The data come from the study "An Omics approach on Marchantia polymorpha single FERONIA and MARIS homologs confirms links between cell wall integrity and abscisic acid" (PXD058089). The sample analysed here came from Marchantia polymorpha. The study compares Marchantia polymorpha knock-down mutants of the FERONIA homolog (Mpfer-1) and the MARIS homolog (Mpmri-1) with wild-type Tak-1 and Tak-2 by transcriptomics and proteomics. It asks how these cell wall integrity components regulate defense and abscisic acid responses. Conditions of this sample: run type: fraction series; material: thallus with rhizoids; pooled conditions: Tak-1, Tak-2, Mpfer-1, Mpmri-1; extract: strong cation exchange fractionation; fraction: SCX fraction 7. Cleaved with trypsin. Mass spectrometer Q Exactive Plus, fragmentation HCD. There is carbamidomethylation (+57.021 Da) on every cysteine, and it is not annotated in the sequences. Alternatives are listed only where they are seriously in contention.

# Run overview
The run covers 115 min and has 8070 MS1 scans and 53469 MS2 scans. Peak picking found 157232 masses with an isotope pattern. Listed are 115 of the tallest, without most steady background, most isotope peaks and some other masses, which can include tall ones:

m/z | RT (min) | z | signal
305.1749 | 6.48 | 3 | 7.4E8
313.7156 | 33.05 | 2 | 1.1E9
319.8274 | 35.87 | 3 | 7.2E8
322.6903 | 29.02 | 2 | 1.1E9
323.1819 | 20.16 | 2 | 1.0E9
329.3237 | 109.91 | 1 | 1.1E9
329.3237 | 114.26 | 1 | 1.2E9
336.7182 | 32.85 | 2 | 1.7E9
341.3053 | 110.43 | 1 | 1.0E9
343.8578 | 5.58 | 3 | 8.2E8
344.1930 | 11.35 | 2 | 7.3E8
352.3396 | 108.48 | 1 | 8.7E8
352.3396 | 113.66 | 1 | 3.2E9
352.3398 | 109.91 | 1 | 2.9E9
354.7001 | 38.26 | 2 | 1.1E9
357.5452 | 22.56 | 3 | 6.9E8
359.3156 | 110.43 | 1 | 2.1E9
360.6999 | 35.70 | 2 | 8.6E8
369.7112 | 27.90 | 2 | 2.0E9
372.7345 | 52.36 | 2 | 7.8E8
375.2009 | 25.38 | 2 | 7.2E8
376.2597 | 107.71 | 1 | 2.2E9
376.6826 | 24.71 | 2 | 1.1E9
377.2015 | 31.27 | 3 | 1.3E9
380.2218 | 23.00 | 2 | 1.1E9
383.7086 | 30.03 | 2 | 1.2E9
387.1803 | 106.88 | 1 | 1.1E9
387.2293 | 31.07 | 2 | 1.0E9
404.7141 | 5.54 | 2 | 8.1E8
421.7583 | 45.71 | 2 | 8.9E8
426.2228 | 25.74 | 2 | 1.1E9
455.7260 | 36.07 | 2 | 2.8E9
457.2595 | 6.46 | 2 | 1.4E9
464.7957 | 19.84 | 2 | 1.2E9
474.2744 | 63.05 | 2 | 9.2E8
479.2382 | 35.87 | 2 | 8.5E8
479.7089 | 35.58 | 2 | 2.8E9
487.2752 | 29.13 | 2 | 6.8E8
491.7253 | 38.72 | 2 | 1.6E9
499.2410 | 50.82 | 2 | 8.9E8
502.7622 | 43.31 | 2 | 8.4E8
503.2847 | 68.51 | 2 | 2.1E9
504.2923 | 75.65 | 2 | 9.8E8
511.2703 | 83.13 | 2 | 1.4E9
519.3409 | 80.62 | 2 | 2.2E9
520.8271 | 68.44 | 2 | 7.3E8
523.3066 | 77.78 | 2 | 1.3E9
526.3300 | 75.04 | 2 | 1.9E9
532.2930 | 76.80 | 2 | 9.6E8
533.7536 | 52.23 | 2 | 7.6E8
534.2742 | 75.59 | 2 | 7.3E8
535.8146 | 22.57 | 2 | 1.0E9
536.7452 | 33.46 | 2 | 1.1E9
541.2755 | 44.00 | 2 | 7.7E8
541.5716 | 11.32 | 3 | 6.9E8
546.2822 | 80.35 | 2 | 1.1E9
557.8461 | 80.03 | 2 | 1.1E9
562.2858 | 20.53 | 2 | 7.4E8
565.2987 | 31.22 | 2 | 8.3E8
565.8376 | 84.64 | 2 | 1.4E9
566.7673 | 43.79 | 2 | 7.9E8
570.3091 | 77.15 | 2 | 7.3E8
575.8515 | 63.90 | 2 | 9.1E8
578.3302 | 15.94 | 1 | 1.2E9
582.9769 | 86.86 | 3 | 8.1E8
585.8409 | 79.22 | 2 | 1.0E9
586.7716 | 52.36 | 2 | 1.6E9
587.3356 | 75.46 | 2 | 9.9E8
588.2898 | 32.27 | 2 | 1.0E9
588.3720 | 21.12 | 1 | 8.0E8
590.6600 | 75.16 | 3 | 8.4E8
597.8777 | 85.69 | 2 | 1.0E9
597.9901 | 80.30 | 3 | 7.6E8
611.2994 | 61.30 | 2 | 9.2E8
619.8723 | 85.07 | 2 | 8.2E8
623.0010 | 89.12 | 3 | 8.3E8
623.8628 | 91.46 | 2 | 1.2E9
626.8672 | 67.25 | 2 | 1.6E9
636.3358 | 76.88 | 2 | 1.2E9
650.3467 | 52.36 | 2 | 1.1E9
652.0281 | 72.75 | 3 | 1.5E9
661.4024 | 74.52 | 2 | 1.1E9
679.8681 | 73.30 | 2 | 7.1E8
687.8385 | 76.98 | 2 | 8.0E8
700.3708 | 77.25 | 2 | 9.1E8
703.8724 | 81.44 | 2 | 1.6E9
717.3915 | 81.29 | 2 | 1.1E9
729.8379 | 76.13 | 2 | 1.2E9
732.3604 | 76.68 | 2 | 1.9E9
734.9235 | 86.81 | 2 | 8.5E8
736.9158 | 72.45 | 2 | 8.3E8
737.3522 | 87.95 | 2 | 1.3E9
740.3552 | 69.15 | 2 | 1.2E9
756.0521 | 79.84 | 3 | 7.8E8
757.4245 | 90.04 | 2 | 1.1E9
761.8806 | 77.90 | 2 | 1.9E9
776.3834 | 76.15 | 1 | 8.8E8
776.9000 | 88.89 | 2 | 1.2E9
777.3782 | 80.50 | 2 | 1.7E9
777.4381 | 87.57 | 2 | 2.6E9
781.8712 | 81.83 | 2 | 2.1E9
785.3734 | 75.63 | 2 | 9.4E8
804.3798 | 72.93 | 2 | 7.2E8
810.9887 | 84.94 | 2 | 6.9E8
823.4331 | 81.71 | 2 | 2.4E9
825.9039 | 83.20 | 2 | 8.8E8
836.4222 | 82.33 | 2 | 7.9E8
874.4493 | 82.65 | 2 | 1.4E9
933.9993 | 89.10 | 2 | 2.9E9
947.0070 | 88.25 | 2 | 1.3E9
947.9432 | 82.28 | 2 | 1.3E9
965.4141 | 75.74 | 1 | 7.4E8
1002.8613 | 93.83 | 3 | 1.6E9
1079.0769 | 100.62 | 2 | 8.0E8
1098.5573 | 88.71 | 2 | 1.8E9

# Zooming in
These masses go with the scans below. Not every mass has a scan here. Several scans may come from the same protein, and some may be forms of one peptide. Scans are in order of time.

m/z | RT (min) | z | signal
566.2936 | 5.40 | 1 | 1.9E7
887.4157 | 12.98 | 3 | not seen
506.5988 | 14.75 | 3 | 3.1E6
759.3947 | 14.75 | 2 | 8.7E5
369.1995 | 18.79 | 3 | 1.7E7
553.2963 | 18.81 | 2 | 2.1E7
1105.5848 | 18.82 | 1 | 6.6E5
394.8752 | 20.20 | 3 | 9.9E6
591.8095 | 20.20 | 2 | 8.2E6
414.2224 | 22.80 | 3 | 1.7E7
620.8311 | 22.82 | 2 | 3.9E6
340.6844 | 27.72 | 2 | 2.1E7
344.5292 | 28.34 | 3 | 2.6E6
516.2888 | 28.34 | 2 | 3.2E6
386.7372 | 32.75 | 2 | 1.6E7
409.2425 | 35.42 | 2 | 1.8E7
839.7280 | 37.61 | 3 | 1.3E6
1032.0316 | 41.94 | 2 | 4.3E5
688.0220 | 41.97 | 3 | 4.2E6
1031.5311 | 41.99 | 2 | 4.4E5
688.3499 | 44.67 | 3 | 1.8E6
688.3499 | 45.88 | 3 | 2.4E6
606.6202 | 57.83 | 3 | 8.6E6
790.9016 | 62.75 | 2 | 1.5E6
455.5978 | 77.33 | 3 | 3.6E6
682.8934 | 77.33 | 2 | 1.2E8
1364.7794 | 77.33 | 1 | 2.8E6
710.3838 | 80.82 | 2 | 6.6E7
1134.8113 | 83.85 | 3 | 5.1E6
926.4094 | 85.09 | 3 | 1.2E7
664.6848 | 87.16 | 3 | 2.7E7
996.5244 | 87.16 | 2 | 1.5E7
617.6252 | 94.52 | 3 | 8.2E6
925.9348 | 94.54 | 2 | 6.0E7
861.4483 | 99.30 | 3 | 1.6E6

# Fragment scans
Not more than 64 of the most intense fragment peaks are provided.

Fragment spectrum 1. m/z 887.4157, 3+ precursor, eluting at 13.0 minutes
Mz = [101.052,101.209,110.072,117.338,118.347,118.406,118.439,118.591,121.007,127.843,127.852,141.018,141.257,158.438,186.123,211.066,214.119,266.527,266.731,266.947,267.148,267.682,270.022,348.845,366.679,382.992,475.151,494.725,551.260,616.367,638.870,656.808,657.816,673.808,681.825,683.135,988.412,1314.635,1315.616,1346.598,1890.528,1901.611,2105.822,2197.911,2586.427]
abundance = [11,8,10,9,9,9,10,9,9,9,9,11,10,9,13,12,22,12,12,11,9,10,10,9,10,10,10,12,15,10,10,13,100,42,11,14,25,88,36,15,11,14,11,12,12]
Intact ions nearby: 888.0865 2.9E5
Shortlist: unassigned

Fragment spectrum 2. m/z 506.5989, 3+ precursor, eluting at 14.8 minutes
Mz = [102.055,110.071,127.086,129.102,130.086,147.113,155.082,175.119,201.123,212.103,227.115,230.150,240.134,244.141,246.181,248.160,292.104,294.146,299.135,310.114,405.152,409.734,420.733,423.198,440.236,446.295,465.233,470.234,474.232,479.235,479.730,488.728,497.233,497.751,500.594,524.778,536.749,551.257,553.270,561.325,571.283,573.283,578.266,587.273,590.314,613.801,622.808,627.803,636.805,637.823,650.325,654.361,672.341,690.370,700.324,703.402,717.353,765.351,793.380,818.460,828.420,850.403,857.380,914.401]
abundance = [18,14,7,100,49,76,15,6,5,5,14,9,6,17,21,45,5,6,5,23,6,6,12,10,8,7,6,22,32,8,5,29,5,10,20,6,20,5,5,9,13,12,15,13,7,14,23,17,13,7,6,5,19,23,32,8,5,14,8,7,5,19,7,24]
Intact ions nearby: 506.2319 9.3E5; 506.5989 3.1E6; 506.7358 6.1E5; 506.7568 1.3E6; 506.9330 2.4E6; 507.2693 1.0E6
Shortlist:
#1 SRPETEKEDTVVK (99%)
Matched peaks: y1 (147.113) | y2 (246.181) | y4 (446.295) | y5 (561.325) | y6 (690.370) | y7 (818.460) | y7++ (409.734) | y9++ (524.778) | y11++ (637.823) | b2 (244.141) | b4 (470.234) | b5 (571.283) | b6 (700.324) | b7 (828.420) | b8++ (479.235) | b9++ (536.749) | b10++ (587.273) | b11++ (636.805) | y1-H2O (129.102) | y1-NH3 (130.086) | b2-NH3 (227.115) | b5-H2O (553.270) | b10-H2O++ (578.266) | b11-H2O++ (627.803) | p-H2O+++ (500.594) | internal TV (201.123) | E immonium (102.055)

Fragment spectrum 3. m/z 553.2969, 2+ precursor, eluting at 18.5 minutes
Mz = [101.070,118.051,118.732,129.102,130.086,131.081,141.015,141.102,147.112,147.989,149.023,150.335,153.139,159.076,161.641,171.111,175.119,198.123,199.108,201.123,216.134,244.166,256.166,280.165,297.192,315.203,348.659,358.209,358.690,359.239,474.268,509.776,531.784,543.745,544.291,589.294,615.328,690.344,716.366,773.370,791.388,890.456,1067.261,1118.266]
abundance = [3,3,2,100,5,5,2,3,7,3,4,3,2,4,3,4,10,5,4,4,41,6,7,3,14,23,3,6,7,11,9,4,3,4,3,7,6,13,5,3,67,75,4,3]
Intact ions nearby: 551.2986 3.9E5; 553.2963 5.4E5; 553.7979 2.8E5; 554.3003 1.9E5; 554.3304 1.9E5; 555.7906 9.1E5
Shortlist:
#1 SKVTTDDALR (99%)
Matched peaks: y1 (175.119) | y3 (359.239) | y4 (474.268) | y5 (589.294) | y6 (690.344) | y7 (791.388) | y8 (890.456) | y9++ (509.776) | b2 (216.134) | b3 (315.203) | b2-H2O (198.123) | b2-NH3 (199.108) | b3-H2O (297.192) | p-H2O++ (544.291) | internal VT (201.123)

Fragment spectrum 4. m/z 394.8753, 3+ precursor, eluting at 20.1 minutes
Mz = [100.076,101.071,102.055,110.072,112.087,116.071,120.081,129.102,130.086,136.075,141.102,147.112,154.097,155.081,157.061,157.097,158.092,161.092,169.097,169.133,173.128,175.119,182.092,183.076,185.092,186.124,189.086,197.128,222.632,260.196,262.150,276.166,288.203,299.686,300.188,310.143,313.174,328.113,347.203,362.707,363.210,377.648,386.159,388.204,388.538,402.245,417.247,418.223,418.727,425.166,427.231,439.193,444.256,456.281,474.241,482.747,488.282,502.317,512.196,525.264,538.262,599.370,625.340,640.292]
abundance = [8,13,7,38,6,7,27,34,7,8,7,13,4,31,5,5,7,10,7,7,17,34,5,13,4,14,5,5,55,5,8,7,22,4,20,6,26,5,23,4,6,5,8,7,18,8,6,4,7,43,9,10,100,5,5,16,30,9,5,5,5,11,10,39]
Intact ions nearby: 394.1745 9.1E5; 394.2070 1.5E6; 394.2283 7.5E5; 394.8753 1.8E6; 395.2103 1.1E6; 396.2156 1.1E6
Shortlist:
#1 KSPPDDVPATR (99%)
Matched peaks: y1 (175.119) | y2 (276.166) | y3 (347.203) | y4 (444.256) | y4++ (222.632) | b3++ (157.097) | b5 (525.264) | b6 (640.292) | y1-NH3 (158.092) | y4-NH3 (427.231) | internal PDD (328.113) | internal PPDD (425.166) | R-NH3 immonium (112.087)

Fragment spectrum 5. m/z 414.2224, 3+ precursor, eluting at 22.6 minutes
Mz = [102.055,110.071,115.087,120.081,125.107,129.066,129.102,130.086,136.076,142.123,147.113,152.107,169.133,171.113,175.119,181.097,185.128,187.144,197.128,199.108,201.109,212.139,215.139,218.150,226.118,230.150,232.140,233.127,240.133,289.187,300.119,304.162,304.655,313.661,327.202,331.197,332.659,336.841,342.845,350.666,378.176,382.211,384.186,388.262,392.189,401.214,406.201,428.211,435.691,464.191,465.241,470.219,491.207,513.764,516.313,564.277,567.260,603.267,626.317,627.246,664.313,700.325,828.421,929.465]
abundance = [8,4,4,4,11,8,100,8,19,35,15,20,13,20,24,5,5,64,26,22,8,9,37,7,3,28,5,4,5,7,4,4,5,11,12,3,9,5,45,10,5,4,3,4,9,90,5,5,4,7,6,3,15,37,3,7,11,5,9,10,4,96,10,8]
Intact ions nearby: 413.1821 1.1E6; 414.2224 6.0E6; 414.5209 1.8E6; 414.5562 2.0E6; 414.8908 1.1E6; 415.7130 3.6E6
Shortlist:
#1 LTPTKPSDPER (99%)
Matched peaks: y1 (175.119) | y2 (304.162) | y3 (401.214) | y3++ (201.109) | y5 (603.267) | y6 (700.325) | y6++ (350.666) | y7 (828.421) | y8 (929.465) | y8++ (465.241) | y9++ (513.764) | y9+++ (342.845) | b2 (215.139) | y3-NH3 (384.186) | y7-NH3++ (406.201) | b2-H2O (197.128) | a2 (187.144) | internal TP-CO (171.113) | internal TP-H2O (181.097) | internal TP (199.108) | internal TK-H2O (212.139) | internal TK (230.150) | internal PSD (300.119) | internal PTK (327.202) | internal KPSD (428.211) | internal PTKPSD (626.317) | E immonium (102.055)

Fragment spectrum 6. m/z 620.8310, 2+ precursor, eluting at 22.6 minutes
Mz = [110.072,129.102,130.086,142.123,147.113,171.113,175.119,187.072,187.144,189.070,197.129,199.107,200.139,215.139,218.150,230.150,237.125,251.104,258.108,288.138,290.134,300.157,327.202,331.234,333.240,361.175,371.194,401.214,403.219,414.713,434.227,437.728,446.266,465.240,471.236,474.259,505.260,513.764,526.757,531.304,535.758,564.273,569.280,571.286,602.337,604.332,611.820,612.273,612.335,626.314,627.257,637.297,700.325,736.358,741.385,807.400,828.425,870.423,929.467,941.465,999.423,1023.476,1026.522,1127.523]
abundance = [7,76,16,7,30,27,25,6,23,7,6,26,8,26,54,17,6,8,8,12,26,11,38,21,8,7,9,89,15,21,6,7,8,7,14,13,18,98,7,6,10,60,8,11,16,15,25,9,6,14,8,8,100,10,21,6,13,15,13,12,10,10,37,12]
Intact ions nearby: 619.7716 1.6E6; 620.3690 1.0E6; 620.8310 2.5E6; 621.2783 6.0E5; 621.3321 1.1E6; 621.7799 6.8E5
The same neutral mass as scan 5, in a different charge state and at about the same time. Shared peaks include that scan's b2, y1, y3, y6, y7, y8, y8++ and y9++.
Shortlist:
#1 LTPTKPSDPER (99%)
Matched peaks: y1 (175.119) | y3 (401.214) | y6 (700.325) | y7 (828.425) | y7++ (414.713) | y8 (929.467) | y8++ (465.240) | y9 (1026.522) | y9++ (513.764) | b2 (215.139) | b2-H2O (197.129) | a2 (187.144) | p-H2O++ (611.820) | internal PTK (327.202) | internal PTKPSD (626.314)
Another precursor seems to contribute: IGEAEHVASEAK (2+), giving y1 (147.113) | b2 (171.113) | y2 (218.150) | b3 (300.157) | b4 (371.194) | y4 (434.227) | y5 (505.260) | y6 (604.332) | b6 (637.297) | b7 (736.358) | y7 (741.385) | b8 (807.400) | y9 (941.465) | b10 (1023.476)

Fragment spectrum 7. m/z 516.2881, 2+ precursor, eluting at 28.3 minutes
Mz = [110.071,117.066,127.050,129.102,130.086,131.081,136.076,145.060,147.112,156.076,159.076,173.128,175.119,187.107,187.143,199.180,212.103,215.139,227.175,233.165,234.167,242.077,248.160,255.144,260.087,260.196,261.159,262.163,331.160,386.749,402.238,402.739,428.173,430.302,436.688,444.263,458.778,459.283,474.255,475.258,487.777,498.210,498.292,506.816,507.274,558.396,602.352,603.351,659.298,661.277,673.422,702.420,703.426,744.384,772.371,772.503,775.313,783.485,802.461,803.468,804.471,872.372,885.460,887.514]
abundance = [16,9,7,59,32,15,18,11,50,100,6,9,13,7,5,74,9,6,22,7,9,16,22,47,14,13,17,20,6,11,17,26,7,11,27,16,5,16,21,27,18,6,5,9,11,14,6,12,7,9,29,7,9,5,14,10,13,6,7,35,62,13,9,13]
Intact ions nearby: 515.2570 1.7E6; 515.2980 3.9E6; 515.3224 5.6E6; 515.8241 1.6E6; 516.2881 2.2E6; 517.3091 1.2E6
Shortlist:
#1 GSDVDKGILK (99%)
Matched peaks: y1 (147.112) | y2 (260.196) | y4 (430.302) | y5 (558.396) | y6 (673.422) | y7++ (386.749) | y8 (887.514) | y8++ (444.263) | y9++ (487.777) | b2 (145.060) | b3 (260.087) | b7 (659.298) | b9 (885.460) | y1-H2O (129.102) | y1-NH3 (130.086) | b2-H2O (127.050) | b3-H2O (242.077) | a2 (117.066)

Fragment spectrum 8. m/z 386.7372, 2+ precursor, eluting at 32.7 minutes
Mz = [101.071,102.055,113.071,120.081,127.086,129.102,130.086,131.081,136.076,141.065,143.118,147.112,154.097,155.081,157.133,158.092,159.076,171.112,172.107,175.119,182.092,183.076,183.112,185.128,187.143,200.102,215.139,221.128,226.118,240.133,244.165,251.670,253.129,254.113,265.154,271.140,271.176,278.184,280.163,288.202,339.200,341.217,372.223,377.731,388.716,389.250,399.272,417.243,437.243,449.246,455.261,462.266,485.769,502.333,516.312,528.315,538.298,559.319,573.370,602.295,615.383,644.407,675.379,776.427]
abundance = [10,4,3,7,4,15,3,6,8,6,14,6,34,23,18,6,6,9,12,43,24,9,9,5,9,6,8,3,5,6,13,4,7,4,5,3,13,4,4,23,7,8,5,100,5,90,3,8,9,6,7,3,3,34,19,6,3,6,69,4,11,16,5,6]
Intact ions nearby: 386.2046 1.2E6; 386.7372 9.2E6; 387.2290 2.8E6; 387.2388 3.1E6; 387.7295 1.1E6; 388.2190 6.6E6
Shortlist:
#1 QAAITLR (99%)
Matched peaks: y1 (175.119) | y2 (288.202) | y3 (389.250) | y4 (502.333) | y4++ (251.670) | y5 (573.370) | y6 (644.407) | b2 (200.102) | b3 (271.140) | y1-NH3 (158.092) | y2-NH3 (271.176) | y3-NH3 (372.223) | y5-H2O++ (278.184) | b2-H2O (182.092) | b2-NH3 (183.076) | b3-H2O (253.129) | b3-NH3 (254.113) | a1 (101.071) | a2 (172.107) | p-H2O++ (377.731) | internal AI-CO (157.133) | internal AI (185.128) | internal IT-CO (187.143) | internal IT (215.139)

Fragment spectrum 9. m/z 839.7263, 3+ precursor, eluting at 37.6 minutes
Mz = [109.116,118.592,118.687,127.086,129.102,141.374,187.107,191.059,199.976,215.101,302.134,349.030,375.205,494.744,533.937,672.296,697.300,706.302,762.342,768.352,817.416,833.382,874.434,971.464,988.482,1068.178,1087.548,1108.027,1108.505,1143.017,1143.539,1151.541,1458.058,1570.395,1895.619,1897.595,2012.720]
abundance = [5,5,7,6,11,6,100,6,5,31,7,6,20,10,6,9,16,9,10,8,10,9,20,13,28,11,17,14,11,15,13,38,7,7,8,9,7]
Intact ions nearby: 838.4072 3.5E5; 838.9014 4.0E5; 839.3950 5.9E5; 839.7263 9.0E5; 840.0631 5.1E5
Shortlist:
#1 DVSGSELNHSTNTSVNGEANKPMK at M+1 (90%)
Matched peaks: y3 (375.205) | y7 (817.416) | y8 (874.434) | y9 (988.482) | y9++ (494.744) | y10 (1087.548) | y18++ (971.464) | y21++ (1108.027) | y22++ (1151.541) | b2 (215.101) | b3 (302.134) | y1-H2O (129.102) | y22-NH3++ (1143.017) | b14-H2O++ (706.302) | a2 (187.107) | p-H2O+++ (833.382)

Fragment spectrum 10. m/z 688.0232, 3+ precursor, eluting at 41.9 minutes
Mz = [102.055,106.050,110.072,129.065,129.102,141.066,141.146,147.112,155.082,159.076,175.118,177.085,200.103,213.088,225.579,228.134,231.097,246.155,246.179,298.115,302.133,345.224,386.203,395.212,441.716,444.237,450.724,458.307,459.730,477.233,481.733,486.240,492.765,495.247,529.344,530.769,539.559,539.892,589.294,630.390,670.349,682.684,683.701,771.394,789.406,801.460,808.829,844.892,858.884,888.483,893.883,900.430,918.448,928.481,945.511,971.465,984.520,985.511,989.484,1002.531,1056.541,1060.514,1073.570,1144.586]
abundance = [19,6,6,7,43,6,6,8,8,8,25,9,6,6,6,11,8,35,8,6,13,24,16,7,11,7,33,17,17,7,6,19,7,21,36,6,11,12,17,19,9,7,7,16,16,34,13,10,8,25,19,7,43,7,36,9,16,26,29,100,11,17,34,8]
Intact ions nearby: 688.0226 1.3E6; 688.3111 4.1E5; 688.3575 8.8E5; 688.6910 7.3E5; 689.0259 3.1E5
Shortlist:
#1 KSAGSGTVTEAAGGSNGTALVAR (99%)
Matched peaks: y1 (175.118) | y2 (246.155) | y3 (345.224) | y4 (458.307) | y5 (529.344) | y6 (630.390) | y8 (801.460) | y9 (888.483) | y10 (945.511) | y11 (1002.531) | y12 (1073.570) | y13 (1144.586) | b7 (589.294) | b9 (789.406) | b9++ (395.212) | b10 (918.448) | b10++ (459.730) | b11 (989.484) | b11++ (495.247) | b12 (1060.514) | b12++ (530.769) | y10-NH3 (928.481) | y11-H2O (984.520) | y11-NH3 (985.511) | y11-H2O++ (492.765) | y12-NH3 (1056.541) | b8-H2O (670.349) | b9-H2O (771.394) | b9-H2O++ (386.203) | b10-H2O (900.430) | b10-H2O++ (450.724) | b11-H2O (971.465) | b11-H2O++ (486.240) | internal AG (129.065) | internal SA-H2O (141.066) | internal SA (159.076) | internal AAG (200.103) | internal TE-H2O (213.088) | internal TE (231.097) | internal TEA (302.133) | E immonium (102.055)

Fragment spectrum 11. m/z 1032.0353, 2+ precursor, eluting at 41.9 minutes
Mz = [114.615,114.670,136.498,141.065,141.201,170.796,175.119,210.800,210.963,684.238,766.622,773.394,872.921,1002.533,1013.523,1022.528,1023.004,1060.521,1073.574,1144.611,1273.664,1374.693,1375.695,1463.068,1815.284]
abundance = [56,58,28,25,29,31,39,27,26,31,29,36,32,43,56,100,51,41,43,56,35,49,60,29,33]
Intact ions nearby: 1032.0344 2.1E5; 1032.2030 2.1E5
Shortlist:
#1 KSAGSGTVTEAAGGSNGTALVAR at M+1 (90%)
Matched peaks: y1 (175.119) | y11 (1002.533) | y12 (1073.574) | y13 (1144.611) | y14 (1273.664) | y15 (1374.693) | b12 (1060.521) | p-H2O++ (1022.528) | p-NH3++ (1023.004) | y15 isotope (1375.695)

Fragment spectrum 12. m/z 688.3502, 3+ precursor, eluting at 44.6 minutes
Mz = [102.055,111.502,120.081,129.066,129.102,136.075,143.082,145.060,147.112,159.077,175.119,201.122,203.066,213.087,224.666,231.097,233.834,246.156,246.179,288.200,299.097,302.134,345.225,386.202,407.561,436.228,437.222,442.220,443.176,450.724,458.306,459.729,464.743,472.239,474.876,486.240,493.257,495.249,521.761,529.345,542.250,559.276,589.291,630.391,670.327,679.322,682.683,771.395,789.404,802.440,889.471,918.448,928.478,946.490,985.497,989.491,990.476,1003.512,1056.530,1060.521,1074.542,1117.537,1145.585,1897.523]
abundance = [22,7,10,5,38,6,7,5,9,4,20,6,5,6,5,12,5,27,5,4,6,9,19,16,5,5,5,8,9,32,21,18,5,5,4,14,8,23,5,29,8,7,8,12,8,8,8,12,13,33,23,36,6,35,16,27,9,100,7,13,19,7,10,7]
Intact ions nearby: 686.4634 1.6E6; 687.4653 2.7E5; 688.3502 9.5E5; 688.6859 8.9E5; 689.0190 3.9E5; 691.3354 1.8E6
Relative to scan 10, this peptide measures about 0.98 Da heavier. The peaks in common include that scan's b11++, b12, y1, y2, y3, y4, y5 and y6. Moved by the same mass: that scan's y8 to 802.440, y9 to 889.471, y10 to 946.490, y11 to 1003.512, y12 to 1074.542.
Shortlist:
#1 KSAGSGTVTEAAGGSN(deam)GTALVAR (95%)
Matched peaks: y1 (175.119) | y2 (246.156) | y3 (345.225) | y4 (458.306) | y5 (529.345) | y6 (630.391) | y8 (802.440) | y9 (889.471) | y10 (946.490) | y11 (1003.512) | y12 (1074.542) | y13 (1145.585) | b7 (589.291) | b9 (789.404) | b10 (918.448) | b10++ (459.729) | b11 (989.491) | b11++ (495.249) | b12 (1060.521) | b13 (1117.537) | b13++ (559.276) | y9-H2O++ (436.228) | y10-H2O (928.478) | y10-H2O++ (464.743) | y11-H2O (985.497) | y11-H2O++ (493.257) | y12-H2O (1056.530) | b9-H2O (771.395) | b9-H2O++ (386.202) | b10-H2O++ (450.724) | b11-H2O++ (486.240) | b12-H2O++ (521.761) | internal AG (129.066) | internal AA (143.082) | internal GS (145.060) | internal SA (159.077) | internal TV (201.122) | internal SN(deam) (203.066) | internal TE-H2O (213.087) | internal TE (231.097) | internal TEA (302.134) | E immonium (102.055)

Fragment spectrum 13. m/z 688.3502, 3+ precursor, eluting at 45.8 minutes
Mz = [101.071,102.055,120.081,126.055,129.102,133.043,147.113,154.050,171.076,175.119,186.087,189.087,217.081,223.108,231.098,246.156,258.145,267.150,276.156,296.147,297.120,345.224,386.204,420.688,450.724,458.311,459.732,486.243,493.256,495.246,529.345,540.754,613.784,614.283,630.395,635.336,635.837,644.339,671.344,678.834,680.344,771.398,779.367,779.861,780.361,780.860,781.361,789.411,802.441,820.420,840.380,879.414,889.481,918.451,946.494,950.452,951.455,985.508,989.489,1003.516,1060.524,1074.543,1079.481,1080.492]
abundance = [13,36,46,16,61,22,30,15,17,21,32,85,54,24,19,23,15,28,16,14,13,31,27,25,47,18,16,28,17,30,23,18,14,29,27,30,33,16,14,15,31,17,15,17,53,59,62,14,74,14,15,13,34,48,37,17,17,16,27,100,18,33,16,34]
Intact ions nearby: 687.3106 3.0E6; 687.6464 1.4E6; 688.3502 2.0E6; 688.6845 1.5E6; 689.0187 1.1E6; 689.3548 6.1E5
The same precursor as scan 12. Recurring here: scan 12's y4, y5, y6, y8, y9, y10, y11 and y12.
Shortlist:
#1 KSAGSGTVTEAAGGSN(deam)GTALVAR (95%)
Matched peaks: y1 (175.119) | y2 (246.156) | y3 (345.224) | y4 (458.311) | y5 (529.345) | y6 (630.395) | y8 (802.441) | y9 (889.481) | y10 (946.494) | y11 (1003.516) | y12 (1074.543) | b9 (789.411) | b10 (918.451) | b10++ (459.732) | b11 (989.489) | b11++ (495.246) | b12 (1060.524) | y11-H2O (985.508) | y11-H2O++ (493.256) | b9-H2O (771.398) | b9-H2O++ (386.204) | b10-H2O++ (450.724) | b11-H2O++ (486.243) | internal AGG (186.087) | internal TE (231.098) | internal GTV (258.145) | E immonium (102.055)

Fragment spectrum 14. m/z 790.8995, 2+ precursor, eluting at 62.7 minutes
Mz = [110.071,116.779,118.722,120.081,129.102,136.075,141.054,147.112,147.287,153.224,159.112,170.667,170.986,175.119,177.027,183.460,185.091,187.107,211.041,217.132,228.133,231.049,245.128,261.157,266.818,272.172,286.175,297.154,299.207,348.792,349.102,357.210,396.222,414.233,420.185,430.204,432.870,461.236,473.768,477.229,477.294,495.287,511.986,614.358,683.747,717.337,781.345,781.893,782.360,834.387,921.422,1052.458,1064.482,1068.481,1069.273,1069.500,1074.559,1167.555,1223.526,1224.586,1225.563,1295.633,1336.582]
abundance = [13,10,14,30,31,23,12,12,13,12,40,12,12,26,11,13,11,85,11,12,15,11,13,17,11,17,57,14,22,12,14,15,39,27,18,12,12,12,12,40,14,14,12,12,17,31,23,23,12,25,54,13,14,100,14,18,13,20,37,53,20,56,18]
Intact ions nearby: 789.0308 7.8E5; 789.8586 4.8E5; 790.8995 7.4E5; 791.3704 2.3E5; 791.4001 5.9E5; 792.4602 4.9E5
Shortlist:
#1 SVVAGVFSNSGVSENK (99%)
Matched peaks: y1 (147.112) | y2 (261.157) | y4 (477.229) | y8 (834.387) | y9 (921.422) | y10 (1068.481) | y11 (1167.555) | y12 (1224.586) | y13 (1295.633) | b2 (187.107) | b3 (286.175) | b4 (357.210) | b5 (414.233) | y1-H2O (129.102) | b5-H2O (396.222) | b6-H2O (495.287) | a2 (159.112) | p-H2O++ (781.893) | internal VAG (228.133) | F immonium (120.081)

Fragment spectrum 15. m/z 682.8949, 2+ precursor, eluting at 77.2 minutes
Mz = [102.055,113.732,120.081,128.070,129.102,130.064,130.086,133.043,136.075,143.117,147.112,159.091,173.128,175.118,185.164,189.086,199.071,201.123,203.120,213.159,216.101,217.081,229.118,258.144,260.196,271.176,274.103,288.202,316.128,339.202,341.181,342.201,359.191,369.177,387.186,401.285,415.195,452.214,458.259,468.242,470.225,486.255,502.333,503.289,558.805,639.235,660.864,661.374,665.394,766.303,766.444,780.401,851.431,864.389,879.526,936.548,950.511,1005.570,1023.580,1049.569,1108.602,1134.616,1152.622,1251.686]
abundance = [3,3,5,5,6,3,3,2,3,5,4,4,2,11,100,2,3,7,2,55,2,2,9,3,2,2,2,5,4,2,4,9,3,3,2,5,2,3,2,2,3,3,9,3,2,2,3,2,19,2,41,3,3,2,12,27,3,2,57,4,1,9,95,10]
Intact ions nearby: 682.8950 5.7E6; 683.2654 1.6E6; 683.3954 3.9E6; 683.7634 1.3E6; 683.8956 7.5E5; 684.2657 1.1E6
Shortlist:
#1 IVESGLTYTIIR (99%)
Matched peaks: y1 (175.118) | y2 (288.202) | y3 (401.285) | y4 (502.333) | y5 (665.394) | y6 (766.444) | y7 (879.526) | y8 (936.548) | y9 (1023.580) | y10 (1152.622) | y11 (1251.686) | b2 (213.159) | b3 (342.201) | b5 (486.255) | y2-NH3 (271.176) | y9-H2O (1005.570) | y9-H2O++ (503.289) | y10-H2O (1134.616) | b5-H2O (468.242) | a2 (185.164) | a5 (458.259) | internal ES-CO (189.086) | internal ES-H2O (199.071) | internal VE-CO (201.123) | internal ES (217.081) | internal VE (229.118) | internal SGL (258.144) | internal ESG (274.103) | internal SGLT (359.191) | internal ESGL (387.186) | E immonium (102.055) | Y immonium (136.075)

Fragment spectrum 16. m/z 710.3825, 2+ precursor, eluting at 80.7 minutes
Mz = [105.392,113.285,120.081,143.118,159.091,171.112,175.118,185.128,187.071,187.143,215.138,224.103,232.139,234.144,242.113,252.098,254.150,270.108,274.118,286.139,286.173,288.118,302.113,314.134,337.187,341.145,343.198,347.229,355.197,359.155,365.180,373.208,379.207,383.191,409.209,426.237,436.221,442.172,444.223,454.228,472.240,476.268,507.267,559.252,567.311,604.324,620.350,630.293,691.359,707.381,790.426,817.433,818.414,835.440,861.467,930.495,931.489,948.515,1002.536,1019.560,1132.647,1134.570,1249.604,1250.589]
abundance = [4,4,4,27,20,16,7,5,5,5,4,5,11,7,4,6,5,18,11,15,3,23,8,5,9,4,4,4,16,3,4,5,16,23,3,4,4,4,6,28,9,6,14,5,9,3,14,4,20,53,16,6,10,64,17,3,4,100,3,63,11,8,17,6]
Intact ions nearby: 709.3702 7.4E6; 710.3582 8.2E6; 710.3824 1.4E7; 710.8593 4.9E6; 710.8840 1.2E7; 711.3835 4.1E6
Shortlist:
#1 EGTLALQSLQFGR (99%)
Matched peaks: y1 (175.118) | y2 (232.139) | y3 (379.207) | y4 (507.267) | y5 (620.350) | y6 (707.381) | y7 (835.440) | y8 (948.515) | y9 (1019.560) | y10 (1132.647) | b2 (187.071) | b3 (288.118) | b5 (472.240) | y7-H2O (817.433) | y7-NH3 (818.414) | y8-NH3 (931.489) | y9-NH3 (1002.536) | b3-H2O (270.108) | b4-H2O (383.191) | b5-H2O (454.228) | b6-H2O (567.311) | internal LA (185.128) | internal TL-CO (187.143) | internal TL (215.138) | internal TLA (286.173) | internal GTLA (343.198) | F immonium (120.081)
Another precursor seems to contribute: AVDWSAVSQELSK (2+), giving b2 (171.112) | y2 (234.144) | b3 (286.139) | y3 (347.229) | y4 (476.268) | b5 (559.252) | y5 (604.324) | y6 (691.359) | y7 (790.426) | y8 (861.467) | y10 (1134.570) | y11 (1249.604)

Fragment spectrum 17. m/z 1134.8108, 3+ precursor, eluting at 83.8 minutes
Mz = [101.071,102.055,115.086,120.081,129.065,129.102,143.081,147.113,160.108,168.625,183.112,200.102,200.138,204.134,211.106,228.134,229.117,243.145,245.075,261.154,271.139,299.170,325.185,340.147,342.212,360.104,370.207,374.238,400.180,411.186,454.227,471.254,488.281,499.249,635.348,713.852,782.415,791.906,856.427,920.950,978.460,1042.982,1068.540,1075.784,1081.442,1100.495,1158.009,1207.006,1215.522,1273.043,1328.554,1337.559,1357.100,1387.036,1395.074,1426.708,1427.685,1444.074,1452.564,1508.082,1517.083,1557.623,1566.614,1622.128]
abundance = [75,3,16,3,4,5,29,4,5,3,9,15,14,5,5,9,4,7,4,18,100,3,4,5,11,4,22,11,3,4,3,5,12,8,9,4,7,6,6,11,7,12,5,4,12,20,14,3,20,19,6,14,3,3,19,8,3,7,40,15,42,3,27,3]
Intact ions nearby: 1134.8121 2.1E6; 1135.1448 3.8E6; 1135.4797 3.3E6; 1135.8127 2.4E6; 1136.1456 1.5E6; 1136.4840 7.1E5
Shortlist:
#1 AAQVEDDEDDDDEDEERPNFGTQFFNLGGK (99%)
Matched peaks: y1 (147.113) | y2 (204.134) | y3 (261.154) | y4 (374.238) | y5 (488.281) | y6 (635.348) | y7 (782.415) | y10 (1068.540) | y13 (1426.708) | y13++ (713.852) | y14++ (791.906) | y15++ (856.427) | y16++ (920.950) | y17++ (978.460) | y18++ (1042.982) | y19++ (1100.495) | y20++ (1158.009) | y21++ (1215.522) | y22++ (1273.043) | y23++ (1337.559) | y24++ (1395.074) | b2 (143.081) | b3 (271.139) | b4 (370.207) | b5 (499.249) | y1-H2O (129.102) | y5-NH3 (471.254) | y21-NH3++ (1207.006) | y23-H2O++ (1328.554) | y25-NH3++ (1444.074) | y27-H2O++ (1557.623) | a2 (115.086) | a3 (243.145) | a4 (342.212) | internal AQ (200.102) | internal QV-CO (200.138) | internal VE-H2O (211.106) | internal QV (228.134) | internal VE (229.117) | internal ED (245.075) | internal AQV (299.170) | internal EDD (360.104) | Q immonium (101.071) | E immonium (102.055) | F immonium (120.081)

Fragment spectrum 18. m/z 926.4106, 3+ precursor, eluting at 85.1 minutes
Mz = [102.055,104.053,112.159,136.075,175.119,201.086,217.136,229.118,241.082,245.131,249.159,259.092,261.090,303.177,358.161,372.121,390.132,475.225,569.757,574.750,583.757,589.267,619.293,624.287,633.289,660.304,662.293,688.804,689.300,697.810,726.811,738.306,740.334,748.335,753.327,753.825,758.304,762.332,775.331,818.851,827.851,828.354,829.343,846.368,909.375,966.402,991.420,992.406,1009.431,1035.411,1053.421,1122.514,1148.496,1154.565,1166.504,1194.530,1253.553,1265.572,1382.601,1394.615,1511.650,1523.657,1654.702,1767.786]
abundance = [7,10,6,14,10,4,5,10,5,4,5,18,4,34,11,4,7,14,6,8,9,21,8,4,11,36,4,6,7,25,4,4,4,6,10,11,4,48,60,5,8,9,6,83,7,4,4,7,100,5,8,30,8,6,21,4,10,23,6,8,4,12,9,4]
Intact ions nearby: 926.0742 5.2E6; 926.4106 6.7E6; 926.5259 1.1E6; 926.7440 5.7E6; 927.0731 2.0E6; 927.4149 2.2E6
Shortlist:
#1 AEDGLDHGNGSLVEEMLYADANGDGAR at M+1 (99%)
Matched peaks: y1 (175.119) | y3 (303.177) | y5 (475.225) | y6 (589.267) | y7 (660.304) | y8 (775.331) | y9 (846.368) | y10 (1009.431) | y11 (1122.514) | y12 (1253.553) | y13 (1382.601) | y14 (1511.650) | b2 (201.086) | b7 (738.306) | b9 (909.375) | b11 (1053.421) | b12 (1166.504) | b12++ (583.757) | b13 (1265.572) | b13++ (633.289) | b14 (1394.615) | b14++ (697.810) | b15 (1523.657) | b15++ (762.332) | b16 (1654.702) | b16++ (827.851) | b17 (1767.786) | y8-NH3 (758.304) | y9-H2O (828.354) | y9-NH3 (829.343) | y10-H2O (991.420) | y10-NH3 (992.406) | b11-H2O (1035.411) | b12-H2O (1148.496) | b12-H2O++ (574.750) | b13-H2O++ (624.287) | b14-H2O++ (688.804) | b14-NH3++ (689.300) | b15-H2O++ (753.327) | b15-NH3++ (753.825) | b16-H2O++ (818.851) | internal ML-CO (217.136) | internal LD (229.118) | internal EE-H2O (241.082) | internal ML (245.131) | internal EE (259.092) | internal EM (261.090) | internal VEE (358.161) | internal EEM-H2O (372.121) | internal EEM (390.132) | E immonium (102.055) | M immonium (104.053) | Y immonium (136.075)

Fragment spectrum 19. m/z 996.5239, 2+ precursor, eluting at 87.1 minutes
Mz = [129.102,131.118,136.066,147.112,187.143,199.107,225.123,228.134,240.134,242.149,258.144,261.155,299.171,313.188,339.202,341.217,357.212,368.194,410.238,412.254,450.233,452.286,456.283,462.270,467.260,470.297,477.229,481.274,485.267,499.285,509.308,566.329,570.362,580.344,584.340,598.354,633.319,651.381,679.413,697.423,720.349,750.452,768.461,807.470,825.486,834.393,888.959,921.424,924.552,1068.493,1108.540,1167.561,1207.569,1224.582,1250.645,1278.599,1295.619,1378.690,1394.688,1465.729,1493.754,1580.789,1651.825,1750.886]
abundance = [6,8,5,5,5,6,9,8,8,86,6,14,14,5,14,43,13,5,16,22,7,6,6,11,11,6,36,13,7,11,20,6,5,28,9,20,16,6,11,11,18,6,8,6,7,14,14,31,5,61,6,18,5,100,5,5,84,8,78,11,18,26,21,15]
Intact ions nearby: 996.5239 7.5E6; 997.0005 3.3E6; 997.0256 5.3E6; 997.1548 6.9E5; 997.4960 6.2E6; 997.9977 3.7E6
Against scan 14, the neutral mass is about 411.25 Da heavier. Shared peaks include scan 14's y2, y4, y8, y9, y10, y11, y12 and y13. Shifted by that mass: scan 14's b2 to 598.354 (b6 here), b3 to 697.423 (b7 here), b4 to 768.461 (b8 here), b5 to 825.486 (b9 here).
Shortlist:
#1 IQVASVVAGVFSNSGVSENK (99%)
Matched peaks: y1 (147.112) | y2 (261.155) | y4 (477.229) | y6 (633.319) | y7 (720.349) | y8 (834.393) | y9 (921.424) | y10 (1068.493) | y11 (1167.561) | y12 (1224.582) | y13 (1295.619) | y14 (1394.688) | y15 (1493.754) | y16 (1580.789) | y17 (1651.825) | y18 (1750.886) | b2 (242.149) | b3 (341.217) | b4 (412.254) | b5 (499.285) | b6 (598.354) | b7 (697.423) | b8 (768.461) | b9 (825.486) | b10 (924.552) | y1-H2O (129.102) | y13-NH3 (1278.599) | b2-NH3 (225.123) | b5-H2O (481.274) | b6-H2O (580.344) | b7-H2O (679.413) | b8-H2O (750.452) | b9-H2O (807.470) | a6 (570.362) | internal QV (228.134) | internal VAS-H2O (240.134) | internal VAS (258.144) | internal QVA (299.171) | internal VASV (357.212)

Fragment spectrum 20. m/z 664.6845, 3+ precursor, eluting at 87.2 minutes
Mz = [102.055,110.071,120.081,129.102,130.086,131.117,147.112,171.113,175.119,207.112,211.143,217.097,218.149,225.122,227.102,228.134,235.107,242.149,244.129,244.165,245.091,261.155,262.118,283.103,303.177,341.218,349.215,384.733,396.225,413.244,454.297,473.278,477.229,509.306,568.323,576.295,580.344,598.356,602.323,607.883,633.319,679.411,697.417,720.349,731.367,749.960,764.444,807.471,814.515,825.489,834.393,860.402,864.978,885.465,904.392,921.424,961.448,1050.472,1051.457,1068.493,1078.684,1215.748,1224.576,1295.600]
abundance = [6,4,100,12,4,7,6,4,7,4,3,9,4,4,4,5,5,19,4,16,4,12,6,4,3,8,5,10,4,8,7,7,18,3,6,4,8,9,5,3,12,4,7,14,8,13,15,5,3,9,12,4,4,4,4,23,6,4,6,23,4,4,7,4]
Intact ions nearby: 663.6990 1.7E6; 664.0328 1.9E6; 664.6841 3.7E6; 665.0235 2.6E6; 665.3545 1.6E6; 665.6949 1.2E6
The same neutral mass as scan 19, in a different charge state and at about the same time. Shared peaks include that scan's y2, y4, y6, y7, y8, y9, y10 and y12.
Shortlist:
#1 IQVASVVAGVFSNSGVSENK (99%)
Matched peaks: y1 (147.112) | y2 (261.155) | y4 (477.229) | y5 (576.295) | y6 (633.319) | y7 (720.349) | y8 (834.393) | y9 (921.424) | y10 (1068.493) | y12 (1224.576) | b2 (242.149) | b3 (341.218) | b6 (598.356) | b7 (697.417) | b9 (825.489) | y1-H2O (129.102) | y1-NH3 (130.086) | y2-NH3 (244.129) | y9-NH3 (904.392) | y10-H2O (1050.472) | y10-NH3 (1051.457) | b2-NH3 (225.122) | b6-H2O (580.344) | b7-H2O (679.411) | b9-H2O (807.471) | internal VA (171.113) | internal FS-CO (207.112) | internal FS-H2O (217.097) | internal QV (228.134) | internal FS (235.107) | E immonium (102.055) | F immonium (120.081)

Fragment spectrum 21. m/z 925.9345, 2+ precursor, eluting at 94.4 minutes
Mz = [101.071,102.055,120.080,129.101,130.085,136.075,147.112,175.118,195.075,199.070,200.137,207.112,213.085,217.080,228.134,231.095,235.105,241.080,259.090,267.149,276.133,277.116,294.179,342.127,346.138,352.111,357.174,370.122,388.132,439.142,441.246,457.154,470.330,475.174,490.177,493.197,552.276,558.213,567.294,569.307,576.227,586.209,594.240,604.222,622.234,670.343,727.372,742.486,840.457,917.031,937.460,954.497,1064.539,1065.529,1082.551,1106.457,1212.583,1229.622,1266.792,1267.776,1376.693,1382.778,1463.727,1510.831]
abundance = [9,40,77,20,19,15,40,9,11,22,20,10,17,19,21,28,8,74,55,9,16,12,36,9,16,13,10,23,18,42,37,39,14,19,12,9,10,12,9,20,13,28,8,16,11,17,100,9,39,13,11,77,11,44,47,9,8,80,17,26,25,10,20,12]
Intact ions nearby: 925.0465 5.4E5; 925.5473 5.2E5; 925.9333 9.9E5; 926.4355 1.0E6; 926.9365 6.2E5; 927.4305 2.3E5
Shortlist:
#1 EEESFFQNLGTQFFK (99%)
Matched peaks: y1 (147.112) | y2 (294.179) | y3 (441.246) | y4 (569.307) | y6 (727.372) | y7 (840.457) | y8 (954.497) | y9 (1082.551) | y10 (1229.622) | y11 (1376.693) | y12 (1463.727) | b2 (259.090) | b3 (388.132) | b5 (622.234) | y1-H2O (129.101) | y1-NH3 (130.085) | y4-NH3 (552.276) | y9-H2O (1064.539) | y9-NH3 (1065.529) | b2-H2O (241.080) | b3-H2O (370.122) | b4-H2O (457.154) | b5-H2O (604.222) | a1 (102.055) | a2 (231.095) | a5 (594.240) | internal ES-H2O (199.070) | internal NL-CO (200.137) | internal SF-CO (207.112) | internal ES (217.080) | internal NL (228.134) | internal SF (235.105) | internal FQ (276.133) | Q immonium (101.071) | F immonium (120.080)

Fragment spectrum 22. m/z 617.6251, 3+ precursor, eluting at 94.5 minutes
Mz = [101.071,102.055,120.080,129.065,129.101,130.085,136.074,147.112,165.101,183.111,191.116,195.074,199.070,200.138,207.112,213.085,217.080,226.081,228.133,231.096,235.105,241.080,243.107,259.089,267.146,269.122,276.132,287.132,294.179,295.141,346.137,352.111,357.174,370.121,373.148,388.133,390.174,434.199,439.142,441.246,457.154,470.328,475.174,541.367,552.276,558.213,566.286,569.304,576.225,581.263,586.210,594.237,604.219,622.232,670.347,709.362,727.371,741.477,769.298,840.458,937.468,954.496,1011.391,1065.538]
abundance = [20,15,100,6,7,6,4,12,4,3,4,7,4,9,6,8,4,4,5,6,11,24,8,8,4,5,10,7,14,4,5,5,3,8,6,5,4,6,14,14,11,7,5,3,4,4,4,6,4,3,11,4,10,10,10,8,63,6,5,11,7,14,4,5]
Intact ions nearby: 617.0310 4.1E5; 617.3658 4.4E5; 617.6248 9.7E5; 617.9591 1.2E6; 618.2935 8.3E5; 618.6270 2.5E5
The same neutral mass as scan 21, at another charge and at about the same time. The peaks in common include scan 21's b5, y1, y2, y3, y4, y6, y7 and y8.
Shortlist:
#1 EEESFFQNLGTQFFK (99%)
Matched peaks: y1 (147.112) | y2 (294.179) | y3 (441.246) | y4 (569.304) | y5 (670.347) | y6 (727.371) | y7 (840.458) | y8 (954.496) | b2 (259.089) | b3 (388.133) | b5 (622.232) | b6 (769.298) | b8 (1011.391) | y1-H2O (129.101) | y1-NH3 (130.085) | y4-NH3 (552.276) | y6-H2O (709.362) | y8-NH3 (937.468) | y9-NH3 (1065.538) | b2-H2O (241.080) | b3-H2O (370.121) | b4-H2O (457.154) | b5-H2O (604.219) | a1 (102.055) | a2 (231.096) | a5 (594.237) | internal ES-H2O (199.070) | internal NL-CO (200.138) | internal SF-CO (207.112) | internal ES (217.080) | internal NL (228.133) | internal SF (235.105) | internal QN (243.107) | internal FF-CO (267.146) | internal GTQ-H2O (269.122) | internal FQ (276.132) | internal GTQ (287.132) | internal FF (295.141) | internal FQN (390.174) | internal GTQF (434.199) | Q immonium (101.071) | F immonium (120.080)

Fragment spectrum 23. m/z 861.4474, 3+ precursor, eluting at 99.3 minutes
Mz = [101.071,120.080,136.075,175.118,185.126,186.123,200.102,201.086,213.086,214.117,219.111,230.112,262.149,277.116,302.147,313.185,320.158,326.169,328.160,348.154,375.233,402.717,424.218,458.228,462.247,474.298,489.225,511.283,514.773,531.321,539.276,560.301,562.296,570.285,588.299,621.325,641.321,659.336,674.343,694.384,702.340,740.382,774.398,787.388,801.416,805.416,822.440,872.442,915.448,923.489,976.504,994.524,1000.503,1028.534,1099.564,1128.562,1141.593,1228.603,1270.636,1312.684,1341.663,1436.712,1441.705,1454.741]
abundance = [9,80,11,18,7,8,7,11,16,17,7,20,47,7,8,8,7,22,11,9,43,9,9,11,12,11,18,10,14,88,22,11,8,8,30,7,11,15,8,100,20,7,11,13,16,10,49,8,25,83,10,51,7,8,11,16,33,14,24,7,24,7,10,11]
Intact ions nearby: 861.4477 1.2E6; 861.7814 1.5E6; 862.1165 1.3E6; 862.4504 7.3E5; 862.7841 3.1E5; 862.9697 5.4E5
Shortlist:
#1 GGVPDLYVAQQLAEFATQYGVISR (99%)
Matched peaks: y1 (175.118) | y2 (262.149) | y3 (375.233) | y4 (474.298) | y5 (531.321) | y6 (694.384) | y7 (822.440) | y8 (923.489) | y8++ (462.247) | y9 (994.524) | y10 (1141.593) | y11 (1270.636) | y12 (1341.663) | y13 (1454.741) | b3 (214.117) | b6 (539.276) | b7 (702.340) | b8 (801.416) | b9 (872.442) | b10 (1000.503) | b11 (1128.562) | b13 (1312.684) | y7-NH3 (805.416) | y7-H2O++ (402.717) | y9-H2O (976.504) | y10-H2O++ (562.296) | a3 (186.123) | a6 (511.283) | a7 (674.343) | internal LA (185.126) | internal AQ (200.102) | internal AE (201.086) | internal PD (213.086) | internal FA (219.111) | internal TQ (230.112) | internal EF (277.116) | internal FAT-H2O (302.147) | internal QLA (313.185) | internal FAT (320.158) | internal PDL (326.169) | internal AQQ (328.160) | internal AEF (348.154) | internal PDLYV (588.299) | internal PDLYVA (659.336) | Q immonium (101.071) | F immonium (120.080) | Y immonium (136.075)

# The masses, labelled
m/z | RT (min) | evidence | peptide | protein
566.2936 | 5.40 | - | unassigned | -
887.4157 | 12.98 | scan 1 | unassigned | -
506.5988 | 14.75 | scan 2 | SRPETEKEDTVVK | DUF4005 domain-containing protein (A0A176W4N4)
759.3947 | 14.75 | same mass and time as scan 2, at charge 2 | SRPETEKEDTVVK | DUF4005 domain-containing protein (A0A176W4N4)
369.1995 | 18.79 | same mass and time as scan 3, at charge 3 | SKVTTDDALR | NAD(P)-binding domain-containing protein (A0A176VIE5)
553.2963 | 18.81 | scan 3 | SKVTTDDALR | NAD(P)-binding domain-containing protein (A0A176VIE5)
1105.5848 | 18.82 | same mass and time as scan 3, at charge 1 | SKVTTDDALR | NAD(P)-binding domain-containing protein (A0A176VIE5)
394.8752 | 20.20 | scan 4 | KSPPDDVPATR | NAD(P)-binding domain-containing protein (A0A176VIE5)
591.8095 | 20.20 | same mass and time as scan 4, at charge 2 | KSPPDDVPATR | NAD(P)-binding domain-containing protein (A0A176VIE5)
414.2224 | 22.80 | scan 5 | LTPTKPSDPER | DUF4005 domain-containing protein (A0A176W4N4)
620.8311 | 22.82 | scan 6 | LTPTKPSDPER | DUF4005 domain-containing protein (A0A176W4N4)
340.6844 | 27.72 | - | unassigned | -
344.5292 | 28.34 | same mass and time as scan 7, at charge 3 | GSDVDKGILK | DUF4005 domain-containing protein (A0A176W4N4)
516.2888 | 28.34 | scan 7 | GSDVDKGILK | DUF4005 domain-containing protein (A0A176W4N4)
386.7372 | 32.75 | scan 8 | QAAITLR | DUF4005 domain-containing protein (A0A176W4N4)
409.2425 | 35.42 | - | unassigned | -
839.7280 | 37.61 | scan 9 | DVSGSELNHSTNTSVNGEANKPMK at M+1 | DUF4005 domain-containing protein (A0A176W4N4)
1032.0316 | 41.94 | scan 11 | KSAGSGTVTEAAGGSNGTALVAR at M+1 | NAD(P)-binding domain-containing protein (A0A176VIE5)
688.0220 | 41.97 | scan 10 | KSAGSGTVTEAAGGSNGTALVAR | NAD(P)-binding domain-containing protein (A0A176VIE5)
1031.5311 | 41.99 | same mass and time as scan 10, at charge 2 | KSAGSGTVTEAAGGSNGTALVAR | NAD(P)-binding domain-containing protein (A0A176VIE5)
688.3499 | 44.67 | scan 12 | KSAGSGTVTEAAGGSN(deam)GTALVAR | NAD(P)-binding domain-containing protein (A0A176VIE5)
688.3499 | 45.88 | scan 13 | KSAGSGTVTEAAGGSN(deam)GTALVAR | NAD(P)-binding domain-containing protein (A0A176VIE5)
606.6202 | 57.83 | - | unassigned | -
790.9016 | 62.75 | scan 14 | SVVAGVFSNSGVSENK | NAD(P)-binding domain-containing protein (A0A176VIE5)
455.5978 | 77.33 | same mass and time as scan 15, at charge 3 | IVESGLTYTIIR | NAD(P)-binding domain-containing protein (A0A176VIE5)
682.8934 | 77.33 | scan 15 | IVESGLTYTIIR | NAD(P)-binding domain-containing protein (A0A176VIE5)
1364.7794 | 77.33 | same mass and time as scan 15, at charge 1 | IVESGLTYTIIR | NAD(P)-binding domain-containing protein (A0A176VIE5)
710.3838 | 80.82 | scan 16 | EGTLALQSLQFGR | NAD(P)-binding domain-containing protein (A0A176VIE5)
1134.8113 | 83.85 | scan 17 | AAQVEDDEDDDDEDEERPNFGTQFFNLGGK | NAD(P)-binding domain-containing protein (A0A176VIE5)
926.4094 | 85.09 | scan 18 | AEDGLDHGNGSLVEEMLYADANGDGAR at M+1 | DUF4005 domain-containing protein (A0A176W4N4)
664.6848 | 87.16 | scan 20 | IQVASVVAGVFSNSGVSENK | NAD(P)-binding domain-containing protein (A0A176VIE5)
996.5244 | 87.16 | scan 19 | IQVASVVAGVFSNSGVSENK | NAD(P)-binding domain-containing protein (A0A176VIE5)
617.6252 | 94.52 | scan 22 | EEESFFQNLGTQFFK | NAD(P)-binding domain-containing protein (A0A176VIE5)
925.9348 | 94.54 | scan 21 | EEESFFQNLGTQFFK | NAD(P)-binding domain-containing protein (A0A176VIE5)
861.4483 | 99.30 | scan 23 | GGVPDLYVAQQLAEFATQYGVISR | NAD(P)-binding domain-containing protein (A0A176VIE5)

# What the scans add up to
- Scans 2, 5, 6, 7, 8, 9 and 18: 6 peptides of DUF4005 domain-containing protein (AXG93_1062s1190, A0A176W4N4). These scans cover residues 155-161, 309-319, 327-336, 531-557, 620-632 and 683-706 of its 901 residues.
- Scans 3, 4, 10, 11, 12, 13, 14, 15, 16, 17, 19, 20, 21, 22 and 23: 10 peptides of NAD(P)-binding domain-containing protein (AXG93_960s1210, A0A176VIE5). These scans cover residues 72-86, 91-101, 115-144, 146-168, 170-182, 217-240, 282-291, 348-359 and 393-412 of its 630 residues.